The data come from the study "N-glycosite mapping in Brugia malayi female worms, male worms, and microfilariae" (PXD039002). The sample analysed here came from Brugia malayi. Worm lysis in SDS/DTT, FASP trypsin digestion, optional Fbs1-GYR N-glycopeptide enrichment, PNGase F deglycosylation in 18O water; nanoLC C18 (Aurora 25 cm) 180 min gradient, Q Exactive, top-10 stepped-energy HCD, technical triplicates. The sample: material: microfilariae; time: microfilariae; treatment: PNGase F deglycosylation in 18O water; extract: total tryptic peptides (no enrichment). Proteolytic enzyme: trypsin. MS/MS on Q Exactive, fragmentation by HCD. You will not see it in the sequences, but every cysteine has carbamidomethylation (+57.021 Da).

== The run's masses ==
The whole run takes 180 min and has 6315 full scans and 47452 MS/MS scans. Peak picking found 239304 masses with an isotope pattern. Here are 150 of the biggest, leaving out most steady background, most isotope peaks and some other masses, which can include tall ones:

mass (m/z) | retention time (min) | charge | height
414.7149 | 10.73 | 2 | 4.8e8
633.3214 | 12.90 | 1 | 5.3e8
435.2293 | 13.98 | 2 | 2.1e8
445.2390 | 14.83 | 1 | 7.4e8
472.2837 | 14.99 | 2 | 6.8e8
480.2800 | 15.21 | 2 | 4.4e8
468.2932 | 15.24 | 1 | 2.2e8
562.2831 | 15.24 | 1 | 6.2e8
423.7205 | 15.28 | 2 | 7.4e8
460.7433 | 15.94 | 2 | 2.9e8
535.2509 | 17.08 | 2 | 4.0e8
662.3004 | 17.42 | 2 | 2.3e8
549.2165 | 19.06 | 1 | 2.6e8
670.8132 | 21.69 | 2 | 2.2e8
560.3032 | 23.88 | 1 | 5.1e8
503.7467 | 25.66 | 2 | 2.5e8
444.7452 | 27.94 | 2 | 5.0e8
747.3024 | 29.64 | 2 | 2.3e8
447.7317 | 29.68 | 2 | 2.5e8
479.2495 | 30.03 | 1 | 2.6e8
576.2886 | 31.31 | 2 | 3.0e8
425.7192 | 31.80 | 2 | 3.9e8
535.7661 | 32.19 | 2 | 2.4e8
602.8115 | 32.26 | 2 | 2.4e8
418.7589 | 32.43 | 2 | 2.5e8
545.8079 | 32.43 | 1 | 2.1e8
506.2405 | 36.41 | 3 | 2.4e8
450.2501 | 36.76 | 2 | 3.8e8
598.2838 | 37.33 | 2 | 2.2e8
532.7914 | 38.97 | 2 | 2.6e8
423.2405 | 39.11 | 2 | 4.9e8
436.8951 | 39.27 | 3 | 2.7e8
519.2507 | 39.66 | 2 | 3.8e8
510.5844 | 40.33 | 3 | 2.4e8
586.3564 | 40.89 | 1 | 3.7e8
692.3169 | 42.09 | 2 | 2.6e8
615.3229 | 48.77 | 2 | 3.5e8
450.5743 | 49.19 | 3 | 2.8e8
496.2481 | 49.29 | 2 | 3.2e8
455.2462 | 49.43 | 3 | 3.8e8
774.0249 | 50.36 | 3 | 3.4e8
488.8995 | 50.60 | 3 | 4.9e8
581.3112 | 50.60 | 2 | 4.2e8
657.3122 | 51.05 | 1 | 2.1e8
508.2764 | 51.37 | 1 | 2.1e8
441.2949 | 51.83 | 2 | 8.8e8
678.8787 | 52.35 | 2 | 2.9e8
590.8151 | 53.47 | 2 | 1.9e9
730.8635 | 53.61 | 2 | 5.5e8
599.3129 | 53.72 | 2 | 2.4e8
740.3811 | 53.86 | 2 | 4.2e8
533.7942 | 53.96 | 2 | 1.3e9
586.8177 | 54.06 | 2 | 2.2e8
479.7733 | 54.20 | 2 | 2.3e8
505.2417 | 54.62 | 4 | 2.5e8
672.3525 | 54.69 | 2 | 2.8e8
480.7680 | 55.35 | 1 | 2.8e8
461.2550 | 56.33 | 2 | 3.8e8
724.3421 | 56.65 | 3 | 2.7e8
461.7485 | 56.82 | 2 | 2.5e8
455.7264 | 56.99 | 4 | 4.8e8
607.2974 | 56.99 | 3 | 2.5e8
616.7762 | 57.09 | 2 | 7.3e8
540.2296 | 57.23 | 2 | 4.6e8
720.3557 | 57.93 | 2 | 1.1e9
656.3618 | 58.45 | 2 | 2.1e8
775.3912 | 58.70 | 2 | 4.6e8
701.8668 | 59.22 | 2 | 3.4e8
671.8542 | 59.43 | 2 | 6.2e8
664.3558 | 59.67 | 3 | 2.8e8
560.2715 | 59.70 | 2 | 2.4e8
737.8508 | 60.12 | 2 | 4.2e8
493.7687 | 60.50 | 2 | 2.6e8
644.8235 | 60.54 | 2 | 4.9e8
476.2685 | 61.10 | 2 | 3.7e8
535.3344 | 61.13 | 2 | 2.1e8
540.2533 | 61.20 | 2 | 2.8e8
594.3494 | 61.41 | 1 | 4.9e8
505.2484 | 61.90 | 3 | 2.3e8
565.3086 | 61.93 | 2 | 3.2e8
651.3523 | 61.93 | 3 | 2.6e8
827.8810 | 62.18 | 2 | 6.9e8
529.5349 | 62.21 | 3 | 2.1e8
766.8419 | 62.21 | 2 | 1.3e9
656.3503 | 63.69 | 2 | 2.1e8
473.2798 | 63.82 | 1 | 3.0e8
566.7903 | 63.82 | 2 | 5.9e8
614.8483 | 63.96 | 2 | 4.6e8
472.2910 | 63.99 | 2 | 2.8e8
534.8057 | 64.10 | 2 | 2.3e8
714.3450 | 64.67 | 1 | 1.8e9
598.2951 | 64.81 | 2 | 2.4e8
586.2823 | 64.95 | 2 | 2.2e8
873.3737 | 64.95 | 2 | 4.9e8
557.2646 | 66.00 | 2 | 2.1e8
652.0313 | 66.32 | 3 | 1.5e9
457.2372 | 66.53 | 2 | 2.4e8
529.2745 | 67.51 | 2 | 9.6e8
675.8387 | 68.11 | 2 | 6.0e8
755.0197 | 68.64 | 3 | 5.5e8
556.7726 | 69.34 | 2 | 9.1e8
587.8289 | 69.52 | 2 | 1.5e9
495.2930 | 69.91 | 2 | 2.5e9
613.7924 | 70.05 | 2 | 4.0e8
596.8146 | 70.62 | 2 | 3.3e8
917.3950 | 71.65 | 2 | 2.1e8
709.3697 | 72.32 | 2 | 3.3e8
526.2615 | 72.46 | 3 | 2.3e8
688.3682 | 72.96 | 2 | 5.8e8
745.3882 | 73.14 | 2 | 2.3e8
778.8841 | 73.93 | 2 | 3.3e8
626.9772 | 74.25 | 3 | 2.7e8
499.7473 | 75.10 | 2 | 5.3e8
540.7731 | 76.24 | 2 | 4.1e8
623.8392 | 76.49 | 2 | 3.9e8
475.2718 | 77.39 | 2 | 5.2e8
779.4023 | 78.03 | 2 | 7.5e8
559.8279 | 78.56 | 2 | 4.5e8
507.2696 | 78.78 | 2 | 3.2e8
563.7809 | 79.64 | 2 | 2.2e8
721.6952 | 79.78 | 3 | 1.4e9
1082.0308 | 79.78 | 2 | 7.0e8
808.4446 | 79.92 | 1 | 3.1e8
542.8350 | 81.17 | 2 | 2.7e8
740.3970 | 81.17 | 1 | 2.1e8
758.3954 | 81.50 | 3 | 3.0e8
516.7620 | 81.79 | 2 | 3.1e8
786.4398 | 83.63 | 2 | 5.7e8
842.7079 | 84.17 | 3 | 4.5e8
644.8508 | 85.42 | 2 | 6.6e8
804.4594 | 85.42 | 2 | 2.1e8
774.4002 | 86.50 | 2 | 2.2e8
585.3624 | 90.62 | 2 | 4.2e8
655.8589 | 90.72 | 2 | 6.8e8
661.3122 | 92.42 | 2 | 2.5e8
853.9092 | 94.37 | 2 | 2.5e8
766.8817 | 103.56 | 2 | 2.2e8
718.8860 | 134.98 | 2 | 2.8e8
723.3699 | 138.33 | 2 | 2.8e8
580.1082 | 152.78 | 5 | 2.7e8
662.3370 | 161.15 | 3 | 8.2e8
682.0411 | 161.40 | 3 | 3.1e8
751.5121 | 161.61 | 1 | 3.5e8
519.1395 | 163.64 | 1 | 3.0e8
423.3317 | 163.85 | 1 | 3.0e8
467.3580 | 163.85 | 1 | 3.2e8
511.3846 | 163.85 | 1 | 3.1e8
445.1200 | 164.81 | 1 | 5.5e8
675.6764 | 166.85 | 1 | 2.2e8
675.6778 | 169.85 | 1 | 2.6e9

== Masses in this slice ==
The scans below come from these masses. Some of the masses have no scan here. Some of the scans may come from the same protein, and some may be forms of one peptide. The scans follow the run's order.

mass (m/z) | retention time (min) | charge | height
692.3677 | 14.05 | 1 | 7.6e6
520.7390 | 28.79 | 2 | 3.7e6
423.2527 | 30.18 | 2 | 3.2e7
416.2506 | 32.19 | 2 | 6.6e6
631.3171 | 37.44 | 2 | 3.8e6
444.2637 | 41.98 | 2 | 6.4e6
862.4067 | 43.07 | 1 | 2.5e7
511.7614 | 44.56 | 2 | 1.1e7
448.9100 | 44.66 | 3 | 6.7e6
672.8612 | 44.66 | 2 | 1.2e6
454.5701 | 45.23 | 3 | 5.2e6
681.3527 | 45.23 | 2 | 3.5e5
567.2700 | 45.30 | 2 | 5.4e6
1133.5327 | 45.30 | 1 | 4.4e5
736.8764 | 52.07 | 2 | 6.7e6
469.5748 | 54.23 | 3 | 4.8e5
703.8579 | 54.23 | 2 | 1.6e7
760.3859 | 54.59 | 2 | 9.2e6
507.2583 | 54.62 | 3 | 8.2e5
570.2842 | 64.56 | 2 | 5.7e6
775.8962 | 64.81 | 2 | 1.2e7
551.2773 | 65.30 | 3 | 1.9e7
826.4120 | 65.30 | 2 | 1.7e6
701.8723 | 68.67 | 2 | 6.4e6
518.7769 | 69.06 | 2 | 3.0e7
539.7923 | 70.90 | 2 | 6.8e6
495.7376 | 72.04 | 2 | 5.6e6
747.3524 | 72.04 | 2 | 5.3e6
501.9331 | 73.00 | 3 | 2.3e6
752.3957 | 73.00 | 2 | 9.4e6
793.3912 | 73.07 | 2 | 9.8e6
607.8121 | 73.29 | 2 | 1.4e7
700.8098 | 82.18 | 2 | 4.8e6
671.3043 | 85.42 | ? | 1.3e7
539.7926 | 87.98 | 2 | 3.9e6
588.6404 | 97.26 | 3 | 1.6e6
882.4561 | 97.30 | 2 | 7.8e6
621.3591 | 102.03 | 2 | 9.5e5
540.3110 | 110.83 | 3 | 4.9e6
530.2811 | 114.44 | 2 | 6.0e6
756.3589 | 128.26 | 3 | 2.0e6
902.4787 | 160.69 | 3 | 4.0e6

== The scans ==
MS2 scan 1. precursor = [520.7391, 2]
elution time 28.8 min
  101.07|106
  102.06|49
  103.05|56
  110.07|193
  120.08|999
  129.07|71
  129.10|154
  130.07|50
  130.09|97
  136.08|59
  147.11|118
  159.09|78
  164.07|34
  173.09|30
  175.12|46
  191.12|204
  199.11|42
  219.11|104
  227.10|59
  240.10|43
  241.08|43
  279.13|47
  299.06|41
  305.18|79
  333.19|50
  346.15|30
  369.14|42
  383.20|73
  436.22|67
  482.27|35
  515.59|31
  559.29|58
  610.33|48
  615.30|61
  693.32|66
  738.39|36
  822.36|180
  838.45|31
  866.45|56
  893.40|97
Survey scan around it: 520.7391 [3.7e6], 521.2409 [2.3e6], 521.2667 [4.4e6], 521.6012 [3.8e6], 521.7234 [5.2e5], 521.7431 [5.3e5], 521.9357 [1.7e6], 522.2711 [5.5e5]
Assigned peaks:
147.11,y1+ +K
305.18,y3+ +GT
436.22,y4+ +M
693.32,y6+ +EQ
822.36,y7+ +E
893.40,y8+ +A
219.11,b2+ +FA
129.10,y1-H2O+
130.09,y1-NH3+
191.12,a2+
101.07,imm. Q
102.06,imm. E
120.08,imm. F
Likeliest peptide: FAEEQMGTK
Confidence in the match: very strong, 99%
Protein: Large ribosomal subunit protein eL31 (bma-rpl-31, A0A1P6C8A8)
Likely co-fragmented peptide: RPEVQQQHPEWK/3 at m/z 521.27, with y2+ 333.19, b3+ 383.20, b4+ 482.27, y4+ 559.29, b5+ 610.33, b6+ 738.39, b7+ 866.45

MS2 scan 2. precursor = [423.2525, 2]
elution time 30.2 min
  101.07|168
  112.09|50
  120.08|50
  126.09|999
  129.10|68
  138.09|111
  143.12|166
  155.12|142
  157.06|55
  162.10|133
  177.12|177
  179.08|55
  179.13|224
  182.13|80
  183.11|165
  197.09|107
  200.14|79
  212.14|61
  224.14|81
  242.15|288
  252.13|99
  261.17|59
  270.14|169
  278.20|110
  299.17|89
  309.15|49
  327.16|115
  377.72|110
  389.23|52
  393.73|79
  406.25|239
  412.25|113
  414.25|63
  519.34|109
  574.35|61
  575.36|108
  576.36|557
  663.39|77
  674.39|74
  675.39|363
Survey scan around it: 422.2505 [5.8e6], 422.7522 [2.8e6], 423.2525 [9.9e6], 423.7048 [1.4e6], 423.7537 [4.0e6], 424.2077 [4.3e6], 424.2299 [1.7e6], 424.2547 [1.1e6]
Assigned peaks: none made
Likeliest peptide: no confident match

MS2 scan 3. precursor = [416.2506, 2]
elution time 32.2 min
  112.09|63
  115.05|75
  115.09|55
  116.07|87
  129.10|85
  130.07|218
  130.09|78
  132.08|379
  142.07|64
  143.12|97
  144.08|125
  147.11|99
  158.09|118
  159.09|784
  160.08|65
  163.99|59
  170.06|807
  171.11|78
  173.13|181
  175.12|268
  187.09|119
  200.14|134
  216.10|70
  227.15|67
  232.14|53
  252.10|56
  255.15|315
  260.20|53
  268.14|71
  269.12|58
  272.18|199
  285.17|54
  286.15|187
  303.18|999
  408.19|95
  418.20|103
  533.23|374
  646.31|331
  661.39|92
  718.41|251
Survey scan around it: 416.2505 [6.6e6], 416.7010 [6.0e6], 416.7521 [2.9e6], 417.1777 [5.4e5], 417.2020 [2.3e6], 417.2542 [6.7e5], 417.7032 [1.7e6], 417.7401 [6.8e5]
Assigned peaks:
147.11,y1+ +K
260.20,y2+ +L
661.39,y6+
718.41,y7+ +G
171.11,b2+ +LG
129.10,y1-H2O+
130.09,y1-NH3+
143.12,a2+
Likeliest peptide: LGSTNVLK
Confidence in the match: strong, 90%
Protein: proteasome endopeptidase complex (bma-pbs-2, A0A0J9XUD6)

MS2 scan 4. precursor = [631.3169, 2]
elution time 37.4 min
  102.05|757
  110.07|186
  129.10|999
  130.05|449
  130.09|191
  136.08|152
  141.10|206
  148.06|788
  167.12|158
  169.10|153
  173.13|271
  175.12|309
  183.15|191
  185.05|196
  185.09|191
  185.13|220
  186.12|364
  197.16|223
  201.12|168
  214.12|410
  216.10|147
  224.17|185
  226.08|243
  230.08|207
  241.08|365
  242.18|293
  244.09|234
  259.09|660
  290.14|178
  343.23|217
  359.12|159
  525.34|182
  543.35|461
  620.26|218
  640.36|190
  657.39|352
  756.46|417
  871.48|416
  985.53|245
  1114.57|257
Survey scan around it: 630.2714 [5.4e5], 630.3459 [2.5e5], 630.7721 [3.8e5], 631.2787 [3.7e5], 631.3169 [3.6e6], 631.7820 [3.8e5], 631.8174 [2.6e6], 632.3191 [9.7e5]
Assigned peaks:
148.06,y1+ +E
242.18,b2+ +KL
343.23,b3+ +T
543.35,b5+ +TV
657.39,b6+ +N
756.46,b7+ +V
871.48,b8+ +D
985.53,b9+ +N
1114.57,b10+ +E
130.05,y1-H2O+
259.09,y2-H2O+
224.17,b2-H2O+
525.34,b5-H2O+
640.36,b6-NH3+
173.13,internal TV-CO
186.12,internal VN-CO
201.12,internal TV
214.12,internal VN
216.10,internal NE-CO
226.08,internal NE-H2O
230.08,internal DN
244.09,internal NE
359.12,internal DNE
102.05,imm. E
Likeliest peptide: KLTTVNVDNEE
Confidence in the match: very strong, 99%
Protein: Large ribosomal subunit protein eL31 (bma-rpl-31, A0A1P6C8A8)

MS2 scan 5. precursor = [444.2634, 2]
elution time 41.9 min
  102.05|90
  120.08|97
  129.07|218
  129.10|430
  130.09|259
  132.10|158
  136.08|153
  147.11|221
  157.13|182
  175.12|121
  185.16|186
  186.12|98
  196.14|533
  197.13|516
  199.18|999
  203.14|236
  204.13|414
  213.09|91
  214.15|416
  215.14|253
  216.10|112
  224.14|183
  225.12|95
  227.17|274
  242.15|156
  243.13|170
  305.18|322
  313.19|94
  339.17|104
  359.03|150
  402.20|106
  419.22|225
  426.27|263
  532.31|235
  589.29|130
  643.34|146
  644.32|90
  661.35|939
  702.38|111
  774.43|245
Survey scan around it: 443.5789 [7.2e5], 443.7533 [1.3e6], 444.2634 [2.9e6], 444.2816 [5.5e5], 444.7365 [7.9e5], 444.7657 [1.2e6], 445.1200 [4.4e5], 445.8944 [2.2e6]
Assigned peaks:
147.11,y1+ +K
204.13,y2+ +G
305.18,y3+ +T
419.22,y4+ +N
532.31,y5+ +L
661.35,y6+ +E
774.43,y7+ +L
227.17,b2+ +LL
129.10,y1-H2O+
130.09,y1-NH3+
186.12,y2-H2O+
402.20,y4-NH3+
643.34,y6-H2O+
644.32,y6-NH3+
199.18,a2+
215.14,internal LE-CO
216.10,internal NT
225.12,internal LE-H2O
243.13,internal LE
102.05,imm. E
Likeliest peptide: LLELNTGK
Confidence in the match: very strong, 99%
Protein: proteasome endopeptidase complex (bma-pbs-2, A0A0J9XUD6)

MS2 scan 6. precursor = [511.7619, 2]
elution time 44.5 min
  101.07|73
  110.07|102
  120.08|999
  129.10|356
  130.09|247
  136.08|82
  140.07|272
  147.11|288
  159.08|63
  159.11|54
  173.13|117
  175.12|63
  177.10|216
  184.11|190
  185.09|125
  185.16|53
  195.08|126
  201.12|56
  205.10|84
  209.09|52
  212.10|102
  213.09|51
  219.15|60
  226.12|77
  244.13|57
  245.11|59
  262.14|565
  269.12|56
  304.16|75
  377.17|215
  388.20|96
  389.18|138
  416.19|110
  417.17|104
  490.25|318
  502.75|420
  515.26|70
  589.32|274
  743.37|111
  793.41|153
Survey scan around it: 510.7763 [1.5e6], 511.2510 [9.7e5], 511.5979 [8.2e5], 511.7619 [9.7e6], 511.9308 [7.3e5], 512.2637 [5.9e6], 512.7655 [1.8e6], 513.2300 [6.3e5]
Assigned peaks:
147.11,y1+ +K
262.14,y2+ +D
377.17,y3+ +D
490.25,y4+ +L
589.32,y5+ +V
793.41,y7+ +GF
129.10,y1-H2O+
130.09,y1-NH3+
244.13,y2-H2O+
245.11,y2-NH3+
212.10,b2-H2O+
213.09,b2-NH3+
269.12,b3-H2O+
416.19,b4-H2O+
417.17,b4-NH3+
515.26,b5-H2O+
743.37,b7-H2O+
101.07,a1+
502.75,precursor-H2O++
159.08,internal TG
177.10,internal GF-CO
205.10,internal GF
304.16,internal GFV
120.08,imm. F
Likeliest peptide: QTGFVLDDK
Confidence in the match: very strong, 99%
Protein: Small ribosomal subunit protein uS2 (Bm1_41245, A8Q2H5)

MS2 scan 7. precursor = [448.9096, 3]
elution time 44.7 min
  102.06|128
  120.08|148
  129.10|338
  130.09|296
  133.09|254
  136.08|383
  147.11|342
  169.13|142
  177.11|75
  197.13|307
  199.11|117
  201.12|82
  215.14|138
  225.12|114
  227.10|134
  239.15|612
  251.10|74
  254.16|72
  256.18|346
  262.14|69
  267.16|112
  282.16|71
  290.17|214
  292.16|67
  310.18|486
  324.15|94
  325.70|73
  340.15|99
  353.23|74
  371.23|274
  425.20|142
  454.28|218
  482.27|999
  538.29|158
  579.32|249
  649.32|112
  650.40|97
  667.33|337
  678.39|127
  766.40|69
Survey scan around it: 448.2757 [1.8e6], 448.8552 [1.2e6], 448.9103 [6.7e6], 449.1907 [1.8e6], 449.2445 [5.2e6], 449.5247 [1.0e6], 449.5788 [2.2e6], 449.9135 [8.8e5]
Assigned peaks:
147.11,y1+ +K
310.18,y2+ +Y
425.20,y3+ +D
538.29,y4+ +L
667.33,y5+ +E
766.40,y6+ +V
256.18,b2+ +VR
353.23,b3+ +P
482.27,b4+ +E
579.32,b5+ +P
290.17,b5++
678.39,b6+ +V
129.10,y1-H2O+
130.09,y1-NH3+
292.16,y2-H2O+
649.32,y5-H2O+
239.15,b2-NH3+
120.08,b2-NH3++
454.28,a4+
650.40,a6+
169.13,internal PV-CO
197.13,internal PV
199.11,internal PE-CO
227.10,internal PE
254.16,internal RP
324.15,internal PEP
102.06,imm. E
136.08,imm. Y
Likeliest peptide: VRPEPVELDYK
Confidence in the match: very strong, 99%
Protein: proteasome endopeptidase complex (bma-pbs-2, A0A0J9XUD6)

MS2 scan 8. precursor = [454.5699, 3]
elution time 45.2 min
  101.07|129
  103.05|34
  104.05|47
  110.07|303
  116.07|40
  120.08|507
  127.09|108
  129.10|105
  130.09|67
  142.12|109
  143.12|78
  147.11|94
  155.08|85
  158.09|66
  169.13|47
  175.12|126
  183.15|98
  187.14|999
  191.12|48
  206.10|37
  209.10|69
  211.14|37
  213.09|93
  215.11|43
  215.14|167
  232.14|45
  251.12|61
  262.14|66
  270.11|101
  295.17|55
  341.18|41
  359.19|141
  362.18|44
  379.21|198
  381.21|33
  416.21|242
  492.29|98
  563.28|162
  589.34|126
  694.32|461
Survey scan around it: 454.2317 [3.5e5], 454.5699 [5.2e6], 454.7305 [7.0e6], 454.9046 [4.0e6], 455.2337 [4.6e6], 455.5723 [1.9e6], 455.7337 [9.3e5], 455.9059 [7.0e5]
Assigned peaks:
175.12,y1+ +R
232.14,y2+ +G
379.21,y3+ +F
492.29,y4+ +I
589.34,y5+ +P
295.17,y5++
158.09,y1-NH3+
215.11,y2-NH3+
362.18,y3-NH3+
191.12,a2+
110.07,imm. H
120.08,imm. F
Likeliest peptide: FAAHTGSTPIFGR
Confidence in the match: strong, 90%
Protein: Small ribosomal subunit protein uS2 (Bm1_41245, A8Q2H5)

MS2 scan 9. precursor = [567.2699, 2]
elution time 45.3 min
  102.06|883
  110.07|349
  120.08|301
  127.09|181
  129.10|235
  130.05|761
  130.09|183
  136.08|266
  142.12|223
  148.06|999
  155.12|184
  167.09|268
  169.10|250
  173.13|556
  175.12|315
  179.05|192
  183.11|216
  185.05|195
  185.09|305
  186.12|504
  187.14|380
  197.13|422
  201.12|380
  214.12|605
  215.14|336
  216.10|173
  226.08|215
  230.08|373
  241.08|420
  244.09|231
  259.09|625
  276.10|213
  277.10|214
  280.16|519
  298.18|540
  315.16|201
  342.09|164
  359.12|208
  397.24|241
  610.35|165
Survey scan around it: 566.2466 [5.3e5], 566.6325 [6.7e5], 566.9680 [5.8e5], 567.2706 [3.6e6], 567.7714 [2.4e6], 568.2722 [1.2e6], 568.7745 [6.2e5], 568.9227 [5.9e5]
Assigned peaks:
148.06,y1+ +E
277.10,y2+ +E
215.14,b2+ +LT
130.05,y1-H2O+
259.09,y2-H2O+
197.13,b2-H2O+
298.18,b3-H2O+
397.24,b4-H2O+
610.35,b6-H2O+
187.14,a2+
315.16,internal TVN
359.12,internal DNE
102.06,imm. E
Likeliest peptide: LTTVNVDNEE
Confidence in the match: strong, 90%
Protein: Large ribosomal subunit protein eL31 (bma-rpl-31, A0A1P6C8A8)

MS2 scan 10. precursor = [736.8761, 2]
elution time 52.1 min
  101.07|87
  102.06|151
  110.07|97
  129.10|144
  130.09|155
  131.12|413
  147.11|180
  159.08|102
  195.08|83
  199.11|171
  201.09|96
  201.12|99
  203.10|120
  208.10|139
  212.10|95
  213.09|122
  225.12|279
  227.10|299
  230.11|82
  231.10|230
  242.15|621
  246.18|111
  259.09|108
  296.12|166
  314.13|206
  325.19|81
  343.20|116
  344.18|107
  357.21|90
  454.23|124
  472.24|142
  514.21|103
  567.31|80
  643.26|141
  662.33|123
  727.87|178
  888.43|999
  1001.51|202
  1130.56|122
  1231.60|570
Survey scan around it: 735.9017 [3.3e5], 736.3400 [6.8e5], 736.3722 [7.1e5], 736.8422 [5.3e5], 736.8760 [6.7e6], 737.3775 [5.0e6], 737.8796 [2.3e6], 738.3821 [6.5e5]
Assigned peaks:
147.11,y1+ +K
246.18,y2+ +V
662.33,y6+
888.43,y8+ +PE
1001.51,y9+ +L
1130.56,y10+ +E
1231.60,y11+ +T
242.15,b2+ +IQ
343.20,b3+ +T
472.24,b4+ +E
129.10,y1-H2O+
130.09,y1-NH3+
357.21,y3-H2O+
225.12,b2-NH3+
325.19,b3-H2O+
454.23,b4-H2O+
567.31,b5-H2O+
727.87,precursor-H2O++
159.08,internal SA
199.11,internal PE-CO
201.09,internal AE
203.10,internal TE-CO
212.10,internal QT-H2O
213.09,internal TE-H2O
227.10,internal PE
230.11,internal QT
231.10,internal TE
259.09,internal EE
296.12,internal PES-H2O
314.13,internal PES
344.18,internal TEL
514.21,internal PESAE
643.26,internal PESAEE
101.07,imm. Q
102.06,imm. E
Likeliest peptide: IQTELPESAEEVK
Confidence in the match: very strong, 99%
Protein: NADH dehydrogenase [ubiquinone] 1 beta subcomplex subunit 9 (Bm2237, A0A0J9Y8R0)

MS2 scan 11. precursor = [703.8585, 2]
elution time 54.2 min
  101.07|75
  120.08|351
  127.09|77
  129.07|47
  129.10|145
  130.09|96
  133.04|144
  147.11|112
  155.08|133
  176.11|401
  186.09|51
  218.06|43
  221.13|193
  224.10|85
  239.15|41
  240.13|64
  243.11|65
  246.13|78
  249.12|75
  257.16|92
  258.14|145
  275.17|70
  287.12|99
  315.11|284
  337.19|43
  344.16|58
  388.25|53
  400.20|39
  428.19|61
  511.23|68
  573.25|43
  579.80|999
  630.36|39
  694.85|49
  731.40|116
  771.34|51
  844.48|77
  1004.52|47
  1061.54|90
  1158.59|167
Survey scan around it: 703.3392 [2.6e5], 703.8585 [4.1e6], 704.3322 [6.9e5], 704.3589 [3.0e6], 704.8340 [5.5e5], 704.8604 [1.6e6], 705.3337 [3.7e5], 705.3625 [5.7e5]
Assigned peaks:
147.11,y1+ +K
275.17,y2+ +Q
388.25,y3+ +I
731.40,y6+ +TNQ
844.48,y7+ +L
1004.52,y8+ +C
1061.54,y9+ +G
1158.59,y10+ +P
579.80,y10++
249.12,b2+ +FT
129.10,y1-H2O+
130.09,y1-NH3+
257.16,y2-H2O+
258.14,y2-NH3+
221.13,a2+
694.85,precursor-H2O++
127.09,internal PG-CO
155.08,internal PG
218.06,internal GC
243.11,internal NQ
315.11,internal PGC
344.16,internal TNQ
428.19,internal PGCL
101.07,imm. Q
120.08,imm. F
133.04,imm. C(cam)
Likeliest peptide: FTPGCLTNQIQK
Confidence in the match: very strong, 99%
Protein: Small ribosomal subunit protein uS2 (Bm1_41245, A8Q2H5)

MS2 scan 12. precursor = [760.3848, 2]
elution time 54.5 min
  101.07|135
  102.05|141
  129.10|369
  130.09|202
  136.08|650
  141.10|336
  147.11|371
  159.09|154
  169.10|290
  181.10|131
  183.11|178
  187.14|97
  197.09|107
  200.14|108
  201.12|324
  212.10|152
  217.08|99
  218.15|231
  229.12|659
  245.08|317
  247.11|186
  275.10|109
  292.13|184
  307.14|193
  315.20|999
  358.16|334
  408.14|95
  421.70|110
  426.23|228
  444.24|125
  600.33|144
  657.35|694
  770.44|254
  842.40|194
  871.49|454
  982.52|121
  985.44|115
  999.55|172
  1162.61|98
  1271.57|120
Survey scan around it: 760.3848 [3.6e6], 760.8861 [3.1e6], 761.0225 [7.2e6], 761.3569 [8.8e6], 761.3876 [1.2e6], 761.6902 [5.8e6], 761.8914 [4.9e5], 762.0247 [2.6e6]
Assigned peaks:
147.11,y1+ +K
218.15,y2+ +A
315.20,y3+ +P
444.24,y4+ +E
600.33,y6+ +GV
657.35,y7+ +G
770.44,y8+ +I
871.49,y9+ +T
999.55,y10+ +Q
1162.61,y11+ +Y
229.12,b2+ +ID
358.16,b3+ +E
129.10,y1-H2O+
130.09,y1-NH3+
200.14,y2-H2O+
426.23,y4-H2O+
982.52,y10-NH3+
201.12,a2+
141.10,internal PA-CO
169.10,internal PA
217.08,internal DE-CO
245.08,internal DE
292.13,internal YQ
408.14,internal DEY
101.07,imm. Q
102.05,imm. E
136.08,imm. Y
Likeliest peptide: IDEYQTIGGVEPAK
Confidence in the match: very strong, 99%
Protein: a variant or close relative of Small ribosomal subunit protein uS2 (Bm1_41245, A8Q2H5)

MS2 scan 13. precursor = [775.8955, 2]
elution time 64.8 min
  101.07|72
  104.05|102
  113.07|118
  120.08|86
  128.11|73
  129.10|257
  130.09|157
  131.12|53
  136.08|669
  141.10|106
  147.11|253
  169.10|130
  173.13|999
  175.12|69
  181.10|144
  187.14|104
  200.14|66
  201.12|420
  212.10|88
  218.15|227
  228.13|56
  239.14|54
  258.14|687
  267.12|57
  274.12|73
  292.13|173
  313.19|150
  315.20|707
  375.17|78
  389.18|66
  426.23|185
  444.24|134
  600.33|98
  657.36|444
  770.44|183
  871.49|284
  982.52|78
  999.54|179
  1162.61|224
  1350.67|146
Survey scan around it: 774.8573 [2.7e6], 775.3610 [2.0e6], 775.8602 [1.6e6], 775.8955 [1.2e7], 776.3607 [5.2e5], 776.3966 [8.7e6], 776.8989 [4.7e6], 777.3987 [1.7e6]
Assigned peaks:
147.11,y1+ +K
218.15,y2+ +A
315.20,y3+ +P
444.24,y4+ +E
600.33,y6+ +GV
657.36,y7+ +G
770.44,y8+ +I
871.49,y9+ +T
999.54,y10+ +Q
1162.61,y11+ +Y
1350.67,y13+ +GM
201.12,b2+ +SI
258.14,b3+ +G
389.18,b4+ +M
129.10,y1-H2O+
130.09,y1-NH3+
200.14,y2-H2O+
426.23,y4-H2O+
982.52,y10-NH3+
173.13,a2+
141.10,internal PA-CO
169.10,internal PA
228.13,internal IGG
292.13,internal YQ
101.07,imm. Q
104.05,imm. M
136.08,imm. Y
Likeliest peptide: SIGMYQTIGGVEPAK
Confidence in the match: very strong, 99%
Protein: Small ribosomal subunit protein uS2 (Bm1_41245, A8Q2H5)

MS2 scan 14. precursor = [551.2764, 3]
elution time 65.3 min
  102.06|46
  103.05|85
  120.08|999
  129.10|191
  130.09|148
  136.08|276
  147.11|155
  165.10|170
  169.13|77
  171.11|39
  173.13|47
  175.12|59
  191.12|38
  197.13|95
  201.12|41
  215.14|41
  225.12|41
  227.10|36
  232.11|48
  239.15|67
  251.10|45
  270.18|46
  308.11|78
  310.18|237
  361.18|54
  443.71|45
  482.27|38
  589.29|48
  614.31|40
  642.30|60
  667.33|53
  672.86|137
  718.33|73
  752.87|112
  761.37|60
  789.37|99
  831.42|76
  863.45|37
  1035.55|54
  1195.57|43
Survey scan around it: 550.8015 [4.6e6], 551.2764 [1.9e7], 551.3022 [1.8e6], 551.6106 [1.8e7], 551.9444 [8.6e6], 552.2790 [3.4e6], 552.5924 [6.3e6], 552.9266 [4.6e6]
Relative to scan 7, the neutral mass is about 307.10 Da heavier. Shared peaks include scan 7's y1+, y2+ and y5+. Shifted by that mass, divided by the ion's charge: that scan's b4+ to 789.37 (b6+ here), b5++ to 443.71 (b7++ here).
Assigned peaks:
147.11,y1+ +K
310.18,y2+ +Y
667.33,y5+ +ELD
863.45,y7+ +PV
672.86,y11++
752.87,y12++ +C
308.11,b2+ +FC
789.37,b6+
443.71,b7++ +P
614.31,b10++ +VEL
129.10,y1-H2O+
130.09,y1-NH3+
761.37,a6+
169.13,internal PV-CO
197.13,internal PV
227.10,internal PE
482.27,internal VRPE
102.06,imm. E
120.08,imm. F
136.08,imm. Y
Likeliest peptide: FCVRPEPVELDYK
Confidence in the match: very strong, 99%
Protein: proteasome endopeptidase complex (bma-pbs-2, A0A0J9XUD6)

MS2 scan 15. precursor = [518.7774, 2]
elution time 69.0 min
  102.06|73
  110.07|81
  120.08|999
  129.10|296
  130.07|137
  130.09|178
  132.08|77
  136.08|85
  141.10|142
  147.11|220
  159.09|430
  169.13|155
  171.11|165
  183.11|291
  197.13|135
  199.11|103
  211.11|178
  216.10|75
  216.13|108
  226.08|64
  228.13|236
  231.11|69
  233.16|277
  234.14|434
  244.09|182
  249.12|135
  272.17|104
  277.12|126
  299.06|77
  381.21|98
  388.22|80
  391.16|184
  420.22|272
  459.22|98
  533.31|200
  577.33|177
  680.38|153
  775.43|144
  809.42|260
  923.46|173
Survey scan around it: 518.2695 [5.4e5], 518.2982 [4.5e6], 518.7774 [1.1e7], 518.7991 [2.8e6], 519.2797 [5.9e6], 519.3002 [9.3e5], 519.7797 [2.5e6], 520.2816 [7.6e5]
Assigned peaks:
147.11,y1+ +K
234.14,y2+ +S
420.22,y3+ +W
533.31,y4+ +L
680.38,y5+ +F
809.42,y6+ +E
923.46,y7+ +N
228.13,b2+ +LN
129.10,y1-H2O+
130.09,y1-NH3+
216.13,y2-H2O+
211.11,b2-NH3+
216.10,internal NE-CO
226.08,internal NE-H2O
244.09,internal NE
249.12,internal EF-CO
277.12,internal EF
391.16,internal NEF
102.06,imm. E
120.08,imm. F
159.09,imm. W
Likeliest peptide: LNEFLWSK
Confidence in the match: very strong, 99%
Protein: Large ribosomal subunit protein eL31 (bma-rpl-31, A0A1P6C8A8)

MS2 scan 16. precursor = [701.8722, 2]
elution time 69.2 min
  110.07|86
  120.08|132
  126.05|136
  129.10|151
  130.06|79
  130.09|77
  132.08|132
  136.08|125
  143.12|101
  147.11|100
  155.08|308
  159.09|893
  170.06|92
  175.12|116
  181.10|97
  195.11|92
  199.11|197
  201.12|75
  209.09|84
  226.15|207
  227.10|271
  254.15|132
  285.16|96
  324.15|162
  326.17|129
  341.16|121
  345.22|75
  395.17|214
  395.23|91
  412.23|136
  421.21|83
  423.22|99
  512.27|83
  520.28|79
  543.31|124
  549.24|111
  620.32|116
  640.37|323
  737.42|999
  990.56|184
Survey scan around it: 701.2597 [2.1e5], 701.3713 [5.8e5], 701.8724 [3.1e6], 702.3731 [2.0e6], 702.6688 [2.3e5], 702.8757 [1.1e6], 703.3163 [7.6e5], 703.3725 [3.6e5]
Assigned peaks:
147.11,y1+ +K
543.31,y5+
640.37,y6+ +P
737.42,y7+ +P
990.56,y10+ +PGV
227.10,b2+ +EP
129.10,y1-H2O+
130.09,y1-NH3+
201.12,y2-NH3+
209.09,b2-H2O+
395.17,b3-H2O+
549.24,b5-H2O+
199.11,a2+
155.08,internal PG
195.11,internal PP
254.15,internal PGV
324.15,internal PPE
326.17,internal PEV
341.16,internal WPG
421.21,internal PPPE
423.22,internal PPEV
520.28,internal PPPEV
159.09,imm. W
Likeliest peptide: EPWPGVPPPEVAK
Confidence in the match: very strong, 99%
Protein: Small ribosomal subunit protein uS2 (Bm1_41245, A8Q2H5)

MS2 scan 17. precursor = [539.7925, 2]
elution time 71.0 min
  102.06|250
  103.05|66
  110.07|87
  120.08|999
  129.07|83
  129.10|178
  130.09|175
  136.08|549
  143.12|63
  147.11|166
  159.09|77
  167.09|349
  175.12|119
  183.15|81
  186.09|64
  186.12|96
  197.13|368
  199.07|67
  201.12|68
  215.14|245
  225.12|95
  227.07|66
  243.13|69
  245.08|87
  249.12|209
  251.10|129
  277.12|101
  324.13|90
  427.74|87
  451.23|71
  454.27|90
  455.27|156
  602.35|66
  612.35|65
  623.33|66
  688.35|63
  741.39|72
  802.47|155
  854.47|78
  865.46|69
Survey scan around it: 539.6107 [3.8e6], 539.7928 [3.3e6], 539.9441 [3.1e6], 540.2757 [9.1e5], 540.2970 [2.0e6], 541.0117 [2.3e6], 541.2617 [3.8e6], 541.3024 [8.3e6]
Assigned peaks:
147.11,y1+ +K
802.47,y7+
277.12,b2+ +FE
129.10,y1-H2O+
130.09,y1-NH3+
215.14,y4-NH3++
249.12,a2+
102.06,imm. E
120.08,imm. F
Likeliest peptide: FENLESLVK
Confidence in the match: strong, 90%
Protein: Bm5690 (bma-sds-22, A0A0H5S6G0)

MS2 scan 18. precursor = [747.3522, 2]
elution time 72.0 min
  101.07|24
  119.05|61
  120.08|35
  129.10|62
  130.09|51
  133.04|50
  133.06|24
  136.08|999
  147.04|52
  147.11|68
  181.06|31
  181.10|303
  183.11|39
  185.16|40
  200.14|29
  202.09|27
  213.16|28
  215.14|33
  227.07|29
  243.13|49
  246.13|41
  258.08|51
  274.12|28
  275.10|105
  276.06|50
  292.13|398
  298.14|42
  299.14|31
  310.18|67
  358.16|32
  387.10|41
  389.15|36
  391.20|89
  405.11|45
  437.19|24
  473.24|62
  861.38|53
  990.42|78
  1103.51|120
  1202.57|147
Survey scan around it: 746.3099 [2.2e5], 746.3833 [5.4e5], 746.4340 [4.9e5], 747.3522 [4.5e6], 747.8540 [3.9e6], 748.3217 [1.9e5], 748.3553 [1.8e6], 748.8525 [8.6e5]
Assigned peaks:
147.11,y1+ +K
310.18,y2+ +Y
473.24,y3+ +Y
861.38,y6+ +DCL
990.42,y7+ +E
1103.51,y8+ +L
1202.57,y9+ +V
292.13,b2+ +YQ
391.20,b3+ +V
129.10,y1-H2O+
130.09,y1-NH3+
274.12,b2-H2O+
275.10,b2-NH3+
185.16,internal VL-CO
213.16,internal VL
215.14,internal LE-CO
243.13,internal LE
276.06,internal DC
358.16,internal LED
387.10,internal EDC-H2O
389.15,internal DCL
405.11,internal EDC
437.19,internal CLY
101.07,imm. Q
133.04,imm. C(cam)
136.08,imm. Y
Likeliest peptide: YQVLEDCLYYK
Confidence in the match: very strong, 99%
Protein: BMA-LGC-27 (bma-lgc-27, A0A0H5S2Y4)

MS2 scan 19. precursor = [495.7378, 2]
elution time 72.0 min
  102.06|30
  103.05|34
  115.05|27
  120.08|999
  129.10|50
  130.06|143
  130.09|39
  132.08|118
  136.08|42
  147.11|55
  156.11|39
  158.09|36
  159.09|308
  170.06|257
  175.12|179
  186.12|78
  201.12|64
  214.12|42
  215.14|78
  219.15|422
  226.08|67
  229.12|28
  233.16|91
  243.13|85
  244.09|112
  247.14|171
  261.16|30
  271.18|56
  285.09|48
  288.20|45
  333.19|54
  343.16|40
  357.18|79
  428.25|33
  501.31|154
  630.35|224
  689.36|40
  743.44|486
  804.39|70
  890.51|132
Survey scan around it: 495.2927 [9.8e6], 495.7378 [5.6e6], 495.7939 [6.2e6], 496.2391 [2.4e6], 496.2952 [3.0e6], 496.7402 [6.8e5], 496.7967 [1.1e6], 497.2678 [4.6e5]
Assigned peaks:
147.11,y1+ +K
333.19,y2+ +W
689.36,y5+ +LNE
804.39,y6+ +D
129.10,y1-H2O+
130.09,y1-NH3+
102.06,imm. E
159.09,imm. W
Likeliest peptide: WDLNEWK
Confidence in the match: strong, 90%
Protein: BMA-LGC-27 (bma-lgc-27, A0A0H5S2Y4)
Likely co-fragmented peptide: VFLENVIR/2 at m/z 495.29, with y1+ 175.12, b2+ 247.14, y2+ 288.20, y4+ 501.31, y5+ 630.35, y6+ 743.44, y7+ 890.51

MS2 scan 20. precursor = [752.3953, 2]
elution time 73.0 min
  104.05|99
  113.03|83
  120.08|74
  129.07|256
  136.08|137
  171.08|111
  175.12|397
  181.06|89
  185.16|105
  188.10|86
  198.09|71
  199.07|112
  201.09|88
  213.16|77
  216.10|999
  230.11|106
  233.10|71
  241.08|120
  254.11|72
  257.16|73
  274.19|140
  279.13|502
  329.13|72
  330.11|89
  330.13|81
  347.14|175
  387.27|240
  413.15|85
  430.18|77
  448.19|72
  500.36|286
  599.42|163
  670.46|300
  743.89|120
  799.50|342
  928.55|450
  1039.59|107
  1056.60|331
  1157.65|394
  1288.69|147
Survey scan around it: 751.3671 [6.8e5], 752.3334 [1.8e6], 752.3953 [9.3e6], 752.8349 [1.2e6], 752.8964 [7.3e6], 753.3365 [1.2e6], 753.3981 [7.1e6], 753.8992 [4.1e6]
Assigned peaks:
175.12,y1+ +R
274.19,y2+ +V
387.27,y3+ +L
500.36,y4+ +L
599.42,y5+ +V
670.46,y6+ +A
799.50,y7+ +E
928.55,y8+ +E
1056.60,y9+ +Q
1157.65,y10+ +T
1288.69,y11+ +M
216.10,b2+ +TN
347.14,b3+ +M
448.19,b4+ +T
257.16,y2-NH3+
1039.59,y9-NH3+
198.09,b2-H2O+
199.07,b2-NH3+
329.13,b3-H2O+
330.11,b3-NH3+
430.18,b4-H2O+
188.10,a2+
743.89,precursor-NH3++
185.16,internal VL-CO
201.09,internal EA
213.16,internal VL
230.11,internal TQ
233.10,internal MT
330.13,internal EEA
104.05,imm. M
Likeliest peptide: TNMTQEEAVLLVR
Confidence in the match: very strong, 99%
Protein: proteasome endopeptidase complex (bma-pbs-2, A0A0J9XUD6)

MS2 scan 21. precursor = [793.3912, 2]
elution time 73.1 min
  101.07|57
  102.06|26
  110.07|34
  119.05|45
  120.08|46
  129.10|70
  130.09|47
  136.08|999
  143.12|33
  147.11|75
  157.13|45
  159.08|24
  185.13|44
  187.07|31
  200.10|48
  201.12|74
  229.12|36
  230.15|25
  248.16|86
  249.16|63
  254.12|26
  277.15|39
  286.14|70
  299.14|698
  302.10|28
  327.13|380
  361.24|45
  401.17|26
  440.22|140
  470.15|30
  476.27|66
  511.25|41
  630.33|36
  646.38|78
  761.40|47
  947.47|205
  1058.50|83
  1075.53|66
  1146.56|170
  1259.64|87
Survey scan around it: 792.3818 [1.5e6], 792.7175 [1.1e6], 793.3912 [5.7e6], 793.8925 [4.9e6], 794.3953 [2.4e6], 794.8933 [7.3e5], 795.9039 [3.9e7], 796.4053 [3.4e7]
Assigned peaks:
147.11,y1+ +K
248.16,y2+ +T
361.24,y3+ +L
476.27,y4+ +D
646.38,y6+ +GL
761.40,y7+ +D
947.47,y9+ +GE
1075.53,y10+ +Q
1146.56,y11+ +A
1259.64,y12+ +L
630.33,y12++
327.13,b2+ +YY
440.22,b3+ +L
511.25,b4+ +A
129.10,y1-H2O+
130.09,y1-NH3+
230.15,y2-H2O+
1058.50,y10-NH3+
299.14,a2+
157.13,internal LA-CO
159.08,internal GE-CO
185.13,internal LA
187.07,internal GE
200.10,internal AQ
201.12,internal LD-CO
229.12,internal LD
249.16,internal YL-CO
277.15,internal YL
286.14,internal DGL
302.10,internal GED
401.17,internal DGLD
101.07,imm. Q
102.06,imm. E
136.08,imm. Y
Likeliest peptide: YYLAQGEDGLDLTK
Confidence in the match: very strong, 99%
Protein: BMA-LGC-27 (bma-lgc-27, A0A0H5S2Y4)

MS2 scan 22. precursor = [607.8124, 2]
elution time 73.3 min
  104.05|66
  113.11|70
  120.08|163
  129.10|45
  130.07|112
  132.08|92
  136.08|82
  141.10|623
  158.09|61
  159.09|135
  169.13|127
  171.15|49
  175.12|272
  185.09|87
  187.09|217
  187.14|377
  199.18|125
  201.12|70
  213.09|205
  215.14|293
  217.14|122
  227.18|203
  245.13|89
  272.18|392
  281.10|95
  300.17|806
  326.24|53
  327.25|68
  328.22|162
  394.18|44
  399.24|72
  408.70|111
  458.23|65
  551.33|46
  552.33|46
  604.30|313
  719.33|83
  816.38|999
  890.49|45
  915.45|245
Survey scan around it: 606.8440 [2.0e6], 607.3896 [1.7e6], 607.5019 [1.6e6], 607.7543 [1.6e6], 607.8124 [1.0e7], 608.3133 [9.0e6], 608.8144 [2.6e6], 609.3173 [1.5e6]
Assigned peaks:
175.12,y1+ +R
604.30,y5+
719.33,y6+ +D
816.38,y7+ +P
408.70,y7++
915.45,y8+ +V
458.23,y8++
300.17,b2+ +LW
399.24,b3+ +V
158.09,y1-NH3+
272.18,a2+
185.09,internal PD-CO
213.09,internal PD
159.09,imm. W
Likeliest peptide: LWVPDINSDR
Confidence in the match: very strong, 99%
Protein: BMA-LGC-27 (bma-lgc-27, A0A0H5S2Y4)

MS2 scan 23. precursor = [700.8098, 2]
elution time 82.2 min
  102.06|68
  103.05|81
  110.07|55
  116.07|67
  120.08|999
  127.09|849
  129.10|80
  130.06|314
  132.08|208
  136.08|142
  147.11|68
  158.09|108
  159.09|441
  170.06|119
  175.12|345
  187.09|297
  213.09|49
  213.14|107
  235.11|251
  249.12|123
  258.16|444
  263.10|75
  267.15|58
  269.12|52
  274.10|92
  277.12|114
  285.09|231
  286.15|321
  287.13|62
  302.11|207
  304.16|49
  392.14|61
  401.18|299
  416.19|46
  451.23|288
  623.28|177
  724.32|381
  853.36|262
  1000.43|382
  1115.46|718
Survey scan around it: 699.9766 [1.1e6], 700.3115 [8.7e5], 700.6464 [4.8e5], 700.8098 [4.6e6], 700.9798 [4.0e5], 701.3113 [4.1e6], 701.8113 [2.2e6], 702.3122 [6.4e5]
Assigned peaks:
175.12,y1+ +R
304.16,y2+ +E
451.23,y3+ +F
623.28,y5+ +GD
724.32,y6+ +T
853.36,y7+ +E
1000.43,y8+ +F
1115.46,y9+ +D
286.15,b2+ +VW
401.18,b3+ +D
158.09,y1-NH3+
287.13,y2-NH3+
258.16,a2+
235.11,internal DF-CO
249.12,internal FE-CO
263.10,internal DF
274.10,internal TGD
277.12,internal FE
302.11,internal WD
392.14,internal DFE
102.06,imm. E
120.08,imm. F
159.09,imm. W
Likeliest peptide: VWDFETGDFER
Confidence in the match: very strong, 98%
Protein: Lissencephaly-1 homolog (Bma-lis-1, A0A4E9F825)

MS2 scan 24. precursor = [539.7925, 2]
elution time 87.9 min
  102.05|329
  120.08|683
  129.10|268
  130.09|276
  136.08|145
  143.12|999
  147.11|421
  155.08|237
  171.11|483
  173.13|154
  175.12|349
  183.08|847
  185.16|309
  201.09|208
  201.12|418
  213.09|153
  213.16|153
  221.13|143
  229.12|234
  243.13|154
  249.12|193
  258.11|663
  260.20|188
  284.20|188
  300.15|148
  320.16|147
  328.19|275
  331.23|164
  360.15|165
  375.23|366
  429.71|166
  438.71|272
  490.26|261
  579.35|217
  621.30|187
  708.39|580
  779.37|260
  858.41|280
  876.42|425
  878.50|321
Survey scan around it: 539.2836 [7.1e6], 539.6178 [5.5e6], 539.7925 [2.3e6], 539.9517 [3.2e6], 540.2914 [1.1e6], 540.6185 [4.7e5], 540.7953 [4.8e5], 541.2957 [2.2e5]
Assigned peaks:
147.11,y1+ +K
260.20,y2+ +L
331.23,y3+ +A
579.35,y5+ +TF
708.39,y6+ +E
878.50,y8+ +GL
201.09,b2+ +[Acetyl]-SA
258.11,b3+ +G
129.10,y1-H2O+
130.09,y1-NH3+
183.08,b2-H2O+
102.05,a1+
300.15,internal GLE
320.16,internal TFA
120.08,imm. F
Likeliest peptide: [Acetyl]-SAGLETFALK
Confidence in the match: very strong, 99%
Protein: Small ribosomal subunit protein uS2 (Bm1_41245, A8Q2H5)
Likely co-fragmented peptide: AVLVDLEPGTMDSIR/3 at m/z 539.28, with b2+ 171.11, y1+ 175.12, b3+ 284.20, y3+ 375.23, y4+ 490.26, y5+ 621.30, y7+ 779.37, y8+ 876.42

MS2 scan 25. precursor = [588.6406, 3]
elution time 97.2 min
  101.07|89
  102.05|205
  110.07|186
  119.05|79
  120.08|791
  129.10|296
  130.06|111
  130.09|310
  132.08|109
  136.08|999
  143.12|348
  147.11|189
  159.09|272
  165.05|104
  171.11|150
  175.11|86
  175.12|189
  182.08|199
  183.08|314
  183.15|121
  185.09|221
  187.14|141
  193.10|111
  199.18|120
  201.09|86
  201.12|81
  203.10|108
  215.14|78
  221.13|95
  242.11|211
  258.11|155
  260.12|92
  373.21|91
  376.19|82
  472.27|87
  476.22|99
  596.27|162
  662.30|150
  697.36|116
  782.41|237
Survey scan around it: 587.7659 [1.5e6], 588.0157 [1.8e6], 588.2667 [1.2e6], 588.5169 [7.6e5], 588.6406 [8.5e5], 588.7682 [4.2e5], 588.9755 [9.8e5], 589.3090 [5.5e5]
Compared with scan 24, this peptide measures about 685.33 Da heavier. Shared peaks include that scan's b2+, b3+ and y1+.
Assigned peaks:
147.11,y1+ +K
697.36,y12++
782.41,y14++ +GL
201.09,b2+ +[Acetyl]-SA
258.11,b3+ +G
129.10,y1-H2O+
130.09,y1-NH3+
183.08,b2-H2O+
102.05,a1+
120.08,imm. F
Likeliest peptide: [Acetyl]-SAGLETFALKEEDAIK
Confidence in the match: strong, 90%
Protein: Small ribosomal subunit protein uS2 (Bm1_41245, A8Q2H5)

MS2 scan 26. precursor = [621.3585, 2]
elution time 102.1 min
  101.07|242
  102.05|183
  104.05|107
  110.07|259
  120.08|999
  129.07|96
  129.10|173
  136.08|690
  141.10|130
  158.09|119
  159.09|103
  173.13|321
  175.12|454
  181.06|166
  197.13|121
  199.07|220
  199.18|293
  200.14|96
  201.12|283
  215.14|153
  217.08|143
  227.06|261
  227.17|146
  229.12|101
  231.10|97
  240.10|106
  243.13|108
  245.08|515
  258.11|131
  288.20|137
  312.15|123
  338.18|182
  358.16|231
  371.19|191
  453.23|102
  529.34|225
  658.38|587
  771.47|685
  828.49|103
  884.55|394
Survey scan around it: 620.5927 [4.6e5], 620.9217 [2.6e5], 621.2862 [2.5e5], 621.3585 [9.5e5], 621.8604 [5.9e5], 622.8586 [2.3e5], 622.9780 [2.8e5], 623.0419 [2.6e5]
Assigned peaks:
175.12,y1+ +R
288.20,y2+ +I
529.34,y4+ +QL
658.38,y5+ +E
771.47,y6+ +L
884.55,y7+ +L
245.08,b2+ +ED
358.16,b3+ +I
158.09,y1-NH3+
227.06,b2-H2O+
453.23,b4-H2O+
102.05,a1+
217.08,a2+
199.18,internal IL-CO
201.12,internal DI-CO
215.14,internal LE-CO
227.17,internal IL
229.12,internal DI
240.10,internal EQ-H2O
243.13,internal LE
258.11,internal EQ
371.19,internal LEQ
101.07,imm. Q
Likeliest peptide: EDILLEQLIR
Confidence in the match: very strong, 99%
Protein: Bm1774 (Bm1774, A0A0H5SQ63)

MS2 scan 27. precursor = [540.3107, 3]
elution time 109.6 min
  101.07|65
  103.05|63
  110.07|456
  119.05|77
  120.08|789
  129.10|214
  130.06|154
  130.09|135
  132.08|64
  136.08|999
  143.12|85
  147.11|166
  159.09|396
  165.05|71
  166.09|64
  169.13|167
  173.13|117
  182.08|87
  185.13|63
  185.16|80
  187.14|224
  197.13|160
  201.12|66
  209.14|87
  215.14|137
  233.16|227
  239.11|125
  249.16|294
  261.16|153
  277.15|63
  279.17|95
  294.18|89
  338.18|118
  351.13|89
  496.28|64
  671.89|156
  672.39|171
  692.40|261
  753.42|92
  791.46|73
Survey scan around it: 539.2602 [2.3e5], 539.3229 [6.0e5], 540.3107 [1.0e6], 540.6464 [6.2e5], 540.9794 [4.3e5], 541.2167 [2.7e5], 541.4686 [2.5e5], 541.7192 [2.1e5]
Assigned peaks:
147.11,y1+ +K
294.18,y2+ +F
496.28,y4+ +TT
692.40,y6+ +PV
791.46,y7+ +V
671.89,y12++
753.42,y13++ +Y
277.15,b2+ +LY
129.10,y1-H2O+
130.09,y1-NH3+
249.16,a2+
169.13,internal VP-CO
173.13,internal VT-CO
187.14,internal TL-CO
197.13,internal VP
201.12,internal VT
215.14,internal TL
239.11,internal TH
338.18,internal VTH
110.07,imm. H
120.08,imm. F
136.08,imm. Y
672.39,y12++ 13C
Likeliest peptide: LYTLVTHVPVTTFK
Confidence in the match: very strong, 99%
Protein: Large ribosomal subunit protein eL31 (bma-rpl-31, A0A1P6C8A8)

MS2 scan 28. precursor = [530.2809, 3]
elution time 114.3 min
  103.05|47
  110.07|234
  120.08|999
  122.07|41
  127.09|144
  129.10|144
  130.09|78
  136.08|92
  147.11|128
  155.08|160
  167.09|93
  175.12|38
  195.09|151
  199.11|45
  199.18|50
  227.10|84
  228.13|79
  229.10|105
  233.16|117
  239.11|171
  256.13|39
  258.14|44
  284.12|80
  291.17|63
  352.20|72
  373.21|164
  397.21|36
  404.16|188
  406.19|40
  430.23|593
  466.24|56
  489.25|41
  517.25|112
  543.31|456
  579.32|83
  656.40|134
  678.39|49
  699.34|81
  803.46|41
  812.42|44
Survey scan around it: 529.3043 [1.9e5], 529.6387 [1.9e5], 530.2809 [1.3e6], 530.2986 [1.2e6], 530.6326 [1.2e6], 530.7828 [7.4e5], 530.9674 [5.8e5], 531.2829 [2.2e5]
Assigned peaks: none made
Likeliest peptide: unknown

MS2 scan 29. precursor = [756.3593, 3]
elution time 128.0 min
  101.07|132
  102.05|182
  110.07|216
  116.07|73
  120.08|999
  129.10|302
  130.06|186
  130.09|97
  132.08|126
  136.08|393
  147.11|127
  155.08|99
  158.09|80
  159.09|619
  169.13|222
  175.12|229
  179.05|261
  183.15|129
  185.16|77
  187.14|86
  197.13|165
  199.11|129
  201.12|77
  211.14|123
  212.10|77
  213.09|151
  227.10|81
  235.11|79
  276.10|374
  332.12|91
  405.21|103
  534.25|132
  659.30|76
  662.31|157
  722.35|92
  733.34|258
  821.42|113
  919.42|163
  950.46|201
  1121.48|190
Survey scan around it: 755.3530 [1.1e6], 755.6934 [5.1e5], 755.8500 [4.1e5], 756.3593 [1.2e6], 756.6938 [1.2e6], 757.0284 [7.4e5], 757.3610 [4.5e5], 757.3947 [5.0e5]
Assigned peaks:
175.12,y1+ +R
405.21,y3+ +TE
534.25,y4+ +E
662.31,y5+ +Q
733.34,y6+ +A
919.42,y7+ +W
1121.48,y9+ +SD
659.30,y11++ +PV
722.35,b6+
821.42,b7+ +V
950.46,b8+ +E
158.09,y1-NH3+
169.13,internal PV-CO
197.13,internal PV
199.11,internal EP-CO
227.10,internal EP
235.11,internal FS
101.07,imm. Q
102.05,imm. E
120.08,imm. F
159.09,imm. W
Likeliest peptide: KLDFSMVEPVSDWAQETER
Confidence in the match: very strong, 99%
Protein: Small ribosomal subunit protein uS2 (Bm1_41245, A8Q2H5)

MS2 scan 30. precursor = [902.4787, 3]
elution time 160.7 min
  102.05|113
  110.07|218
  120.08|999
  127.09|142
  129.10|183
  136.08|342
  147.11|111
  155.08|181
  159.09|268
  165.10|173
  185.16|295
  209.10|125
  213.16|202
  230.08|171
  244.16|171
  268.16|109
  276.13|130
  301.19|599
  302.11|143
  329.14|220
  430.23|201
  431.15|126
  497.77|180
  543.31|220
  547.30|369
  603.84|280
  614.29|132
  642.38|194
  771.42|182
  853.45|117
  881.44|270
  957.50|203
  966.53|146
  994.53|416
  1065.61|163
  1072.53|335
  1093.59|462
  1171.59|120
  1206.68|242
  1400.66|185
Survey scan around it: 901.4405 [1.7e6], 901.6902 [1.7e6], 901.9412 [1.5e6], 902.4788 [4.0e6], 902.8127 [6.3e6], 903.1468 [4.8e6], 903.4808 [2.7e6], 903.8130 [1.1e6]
Assigned peaks:
147.11,y1+ +K
244.16,y2+ +P
301.19,y3+ +G
430.23,y4+ +E
543.31,y5+ +L
642.38,y6+ +V
771.42,y7+ +E
957.50,y8+ +W
1072.53,y9+ +D
1171.59,y10+ +V
1400.66,y12+ +ND
614.29,b6+
881.44,b9+ +PGI
994.53,b10+ +L
497.77,b10++
1093.59,b11+ +V
547.30,b11++
1206.68,b12+ +L
603.84,b12++
129.10,y1-H2O+
853.45,a9+
966.53,a10+
127.09,internal PG-CO
155.08,internal PG
185.16,internal LV-CO
213.16,internal LV
230.08,internal ND
268.16,internal PGI
302.11,internal DW
329.14,internal VND
431.15,internal DWE
102.05,imm. E
159.09,imm. W
Likeliest peptide: DGEGVRPGILVLVNDVDWEVLEGPK
Confidence in the match: very strong, 99%
Protein: Ubiquitin-related modifier 1 homolog (Bma-urm-1, A0A4E9FER1)

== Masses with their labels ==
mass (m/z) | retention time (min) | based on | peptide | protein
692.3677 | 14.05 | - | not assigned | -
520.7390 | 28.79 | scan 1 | FAEEQMGTK | bma-rpl-31
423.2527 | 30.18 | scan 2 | not assigned | -
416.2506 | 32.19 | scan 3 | LGSTNVLK | bma-pbs-2
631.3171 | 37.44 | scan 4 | KLTTVNVDNEE | bma-rpl-31
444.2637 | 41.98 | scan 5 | LLELNTGK | bma-pbs-2
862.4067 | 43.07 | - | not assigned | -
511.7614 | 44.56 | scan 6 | QTGFVLDDK | Bm1_41245
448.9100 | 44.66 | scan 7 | VRPEPVELDYK | bma-pbs-2
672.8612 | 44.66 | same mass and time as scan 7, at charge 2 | VRPEPVELDYK | bma-pbs-2
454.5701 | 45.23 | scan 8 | FAAHTGSTPIFGR | Bm1_41245
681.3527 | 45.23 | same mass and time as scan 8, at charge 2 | FAAHTGSTPIFGR | Bm1_41245
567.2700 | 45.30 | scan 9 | LTTVNVDNEE | bma-rpl-31
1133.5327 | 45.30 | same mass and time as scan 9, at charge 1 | LTTVNVDNEE | bma-rpl-31
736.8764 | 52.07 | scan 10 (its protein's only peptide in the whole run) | IQTELPESAEEVK | NADH dehydrogenase [ubiquinone] 1 beta subcomplex subunit 9 (A0A0J9Y8R0) (rests on one peptide)
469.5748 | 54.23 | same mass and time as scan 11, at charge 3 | FTPGCLTNQIQK | Bm1_41245
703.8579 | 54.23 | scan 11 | FTPGCLTNQIQK | Bm1_41245
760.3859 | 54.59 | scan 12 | IDEYQTIGGVEPAK | a variant or close relative of Bm1_41245
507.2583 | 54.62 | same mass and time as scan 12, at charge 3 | IDEYQTIGGVEPAK | a variant or close relative of Bm1_41245
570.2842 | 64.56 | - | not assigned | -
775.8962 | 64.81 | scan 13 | SIGMYQTIGGVEPAK | Bm1_41245
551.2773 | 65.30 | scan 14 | FCVRPEPVELDYK | bma-pbs-2
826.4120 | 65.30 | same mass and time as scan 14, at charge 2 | FCVRPEPVELDYK | bma-pbs-2
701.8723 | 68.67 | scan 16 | EPWPGVPPPEVAK | Bm1_41245
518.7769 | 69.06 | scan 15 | LNEFLWSK | bma-rpl-31
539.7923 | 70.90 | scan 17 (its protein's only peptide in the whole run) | FENLESLVK | bma-sds-22 (rests on one peptide)
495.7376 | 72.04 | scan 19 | WDLNEWK | bma-lgc-27
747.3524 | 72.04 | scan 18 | YQVLEDCLYYK | bma-lgc-27
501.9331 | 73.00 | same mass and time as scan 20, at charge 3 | TNMTQEEAVLLVR | bma-pbs-2
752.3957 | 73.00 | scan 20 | TNMTQEEAVLLVR | bma-pbs-2
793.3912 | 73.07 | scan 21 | YYLAQGEDGLDLTK | bma-lgc-27
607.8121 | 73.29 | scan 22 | LWVPDINSDR | bma-lgc-27
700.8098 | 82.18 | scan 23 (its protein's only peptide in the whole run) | VWDFETGDFER | Bma-lis-1 (rests on one peptide)
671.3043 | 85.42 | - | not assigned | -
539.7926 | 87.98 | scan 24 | [Acetyl]-SAGLETFALK | Bm1_41245
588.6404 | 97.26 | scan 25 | [Acetyl]-SAGLETFALKEEDAIK | Bm1_41245
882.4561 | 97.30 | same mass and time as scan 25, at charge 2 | [Acetyl]-SAGLETFALKEEDAIK | Bm1_41245
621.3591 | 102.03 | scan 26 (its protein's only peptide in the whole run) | EDILLEQLIR | Bm1774 (A0A0H5SQ63) (rests on one peptide)
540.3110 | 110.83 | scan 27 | LYTLVTHVPVTTFK | bma-rpl-31
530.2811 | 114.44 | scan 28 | not assigned | -
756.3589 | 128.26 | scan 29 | KLDFSMVEPVSDWAQETER | Bm1_41245
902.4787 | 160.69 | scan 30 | DGEGVRPGILVLVNDVDWEVLEGPK | Bma-urm-1

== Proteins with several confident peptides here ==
- Scans 1, 4, 9, 15 and 27: 5 peptides of Large ribosomal subunit protein eL31 (bma-rpl-31, A0A1P6C8A8). These scans cover residues 76-84, 92-99 and 126-150 of its 150 residues.
- Scans 3, 5, 7, 14 and 20: 5 peptides of proteasome endopeptidase complex (bma-pbs-2, A0A0J9XUD6). These scans cover residues 107-114, 186-198, 235-247 and 250-257 of its 273 residues.
- Scans 6, 8, 11, 12, 13, 16, 24, 25 and 29: 9 peptides of Small ribosomal subunit protein uS2 (Bm1_41245, A8Q2H5) or of its close relatives.
- Scans 18, 19, 21 and 22: 4 peptides of BMA-LGC-27 (bma-lgc-27, A0A0H5S2Y4). These scans cover residues 52-62, 128-134, 146-155 and 220-233 of its 432 residues.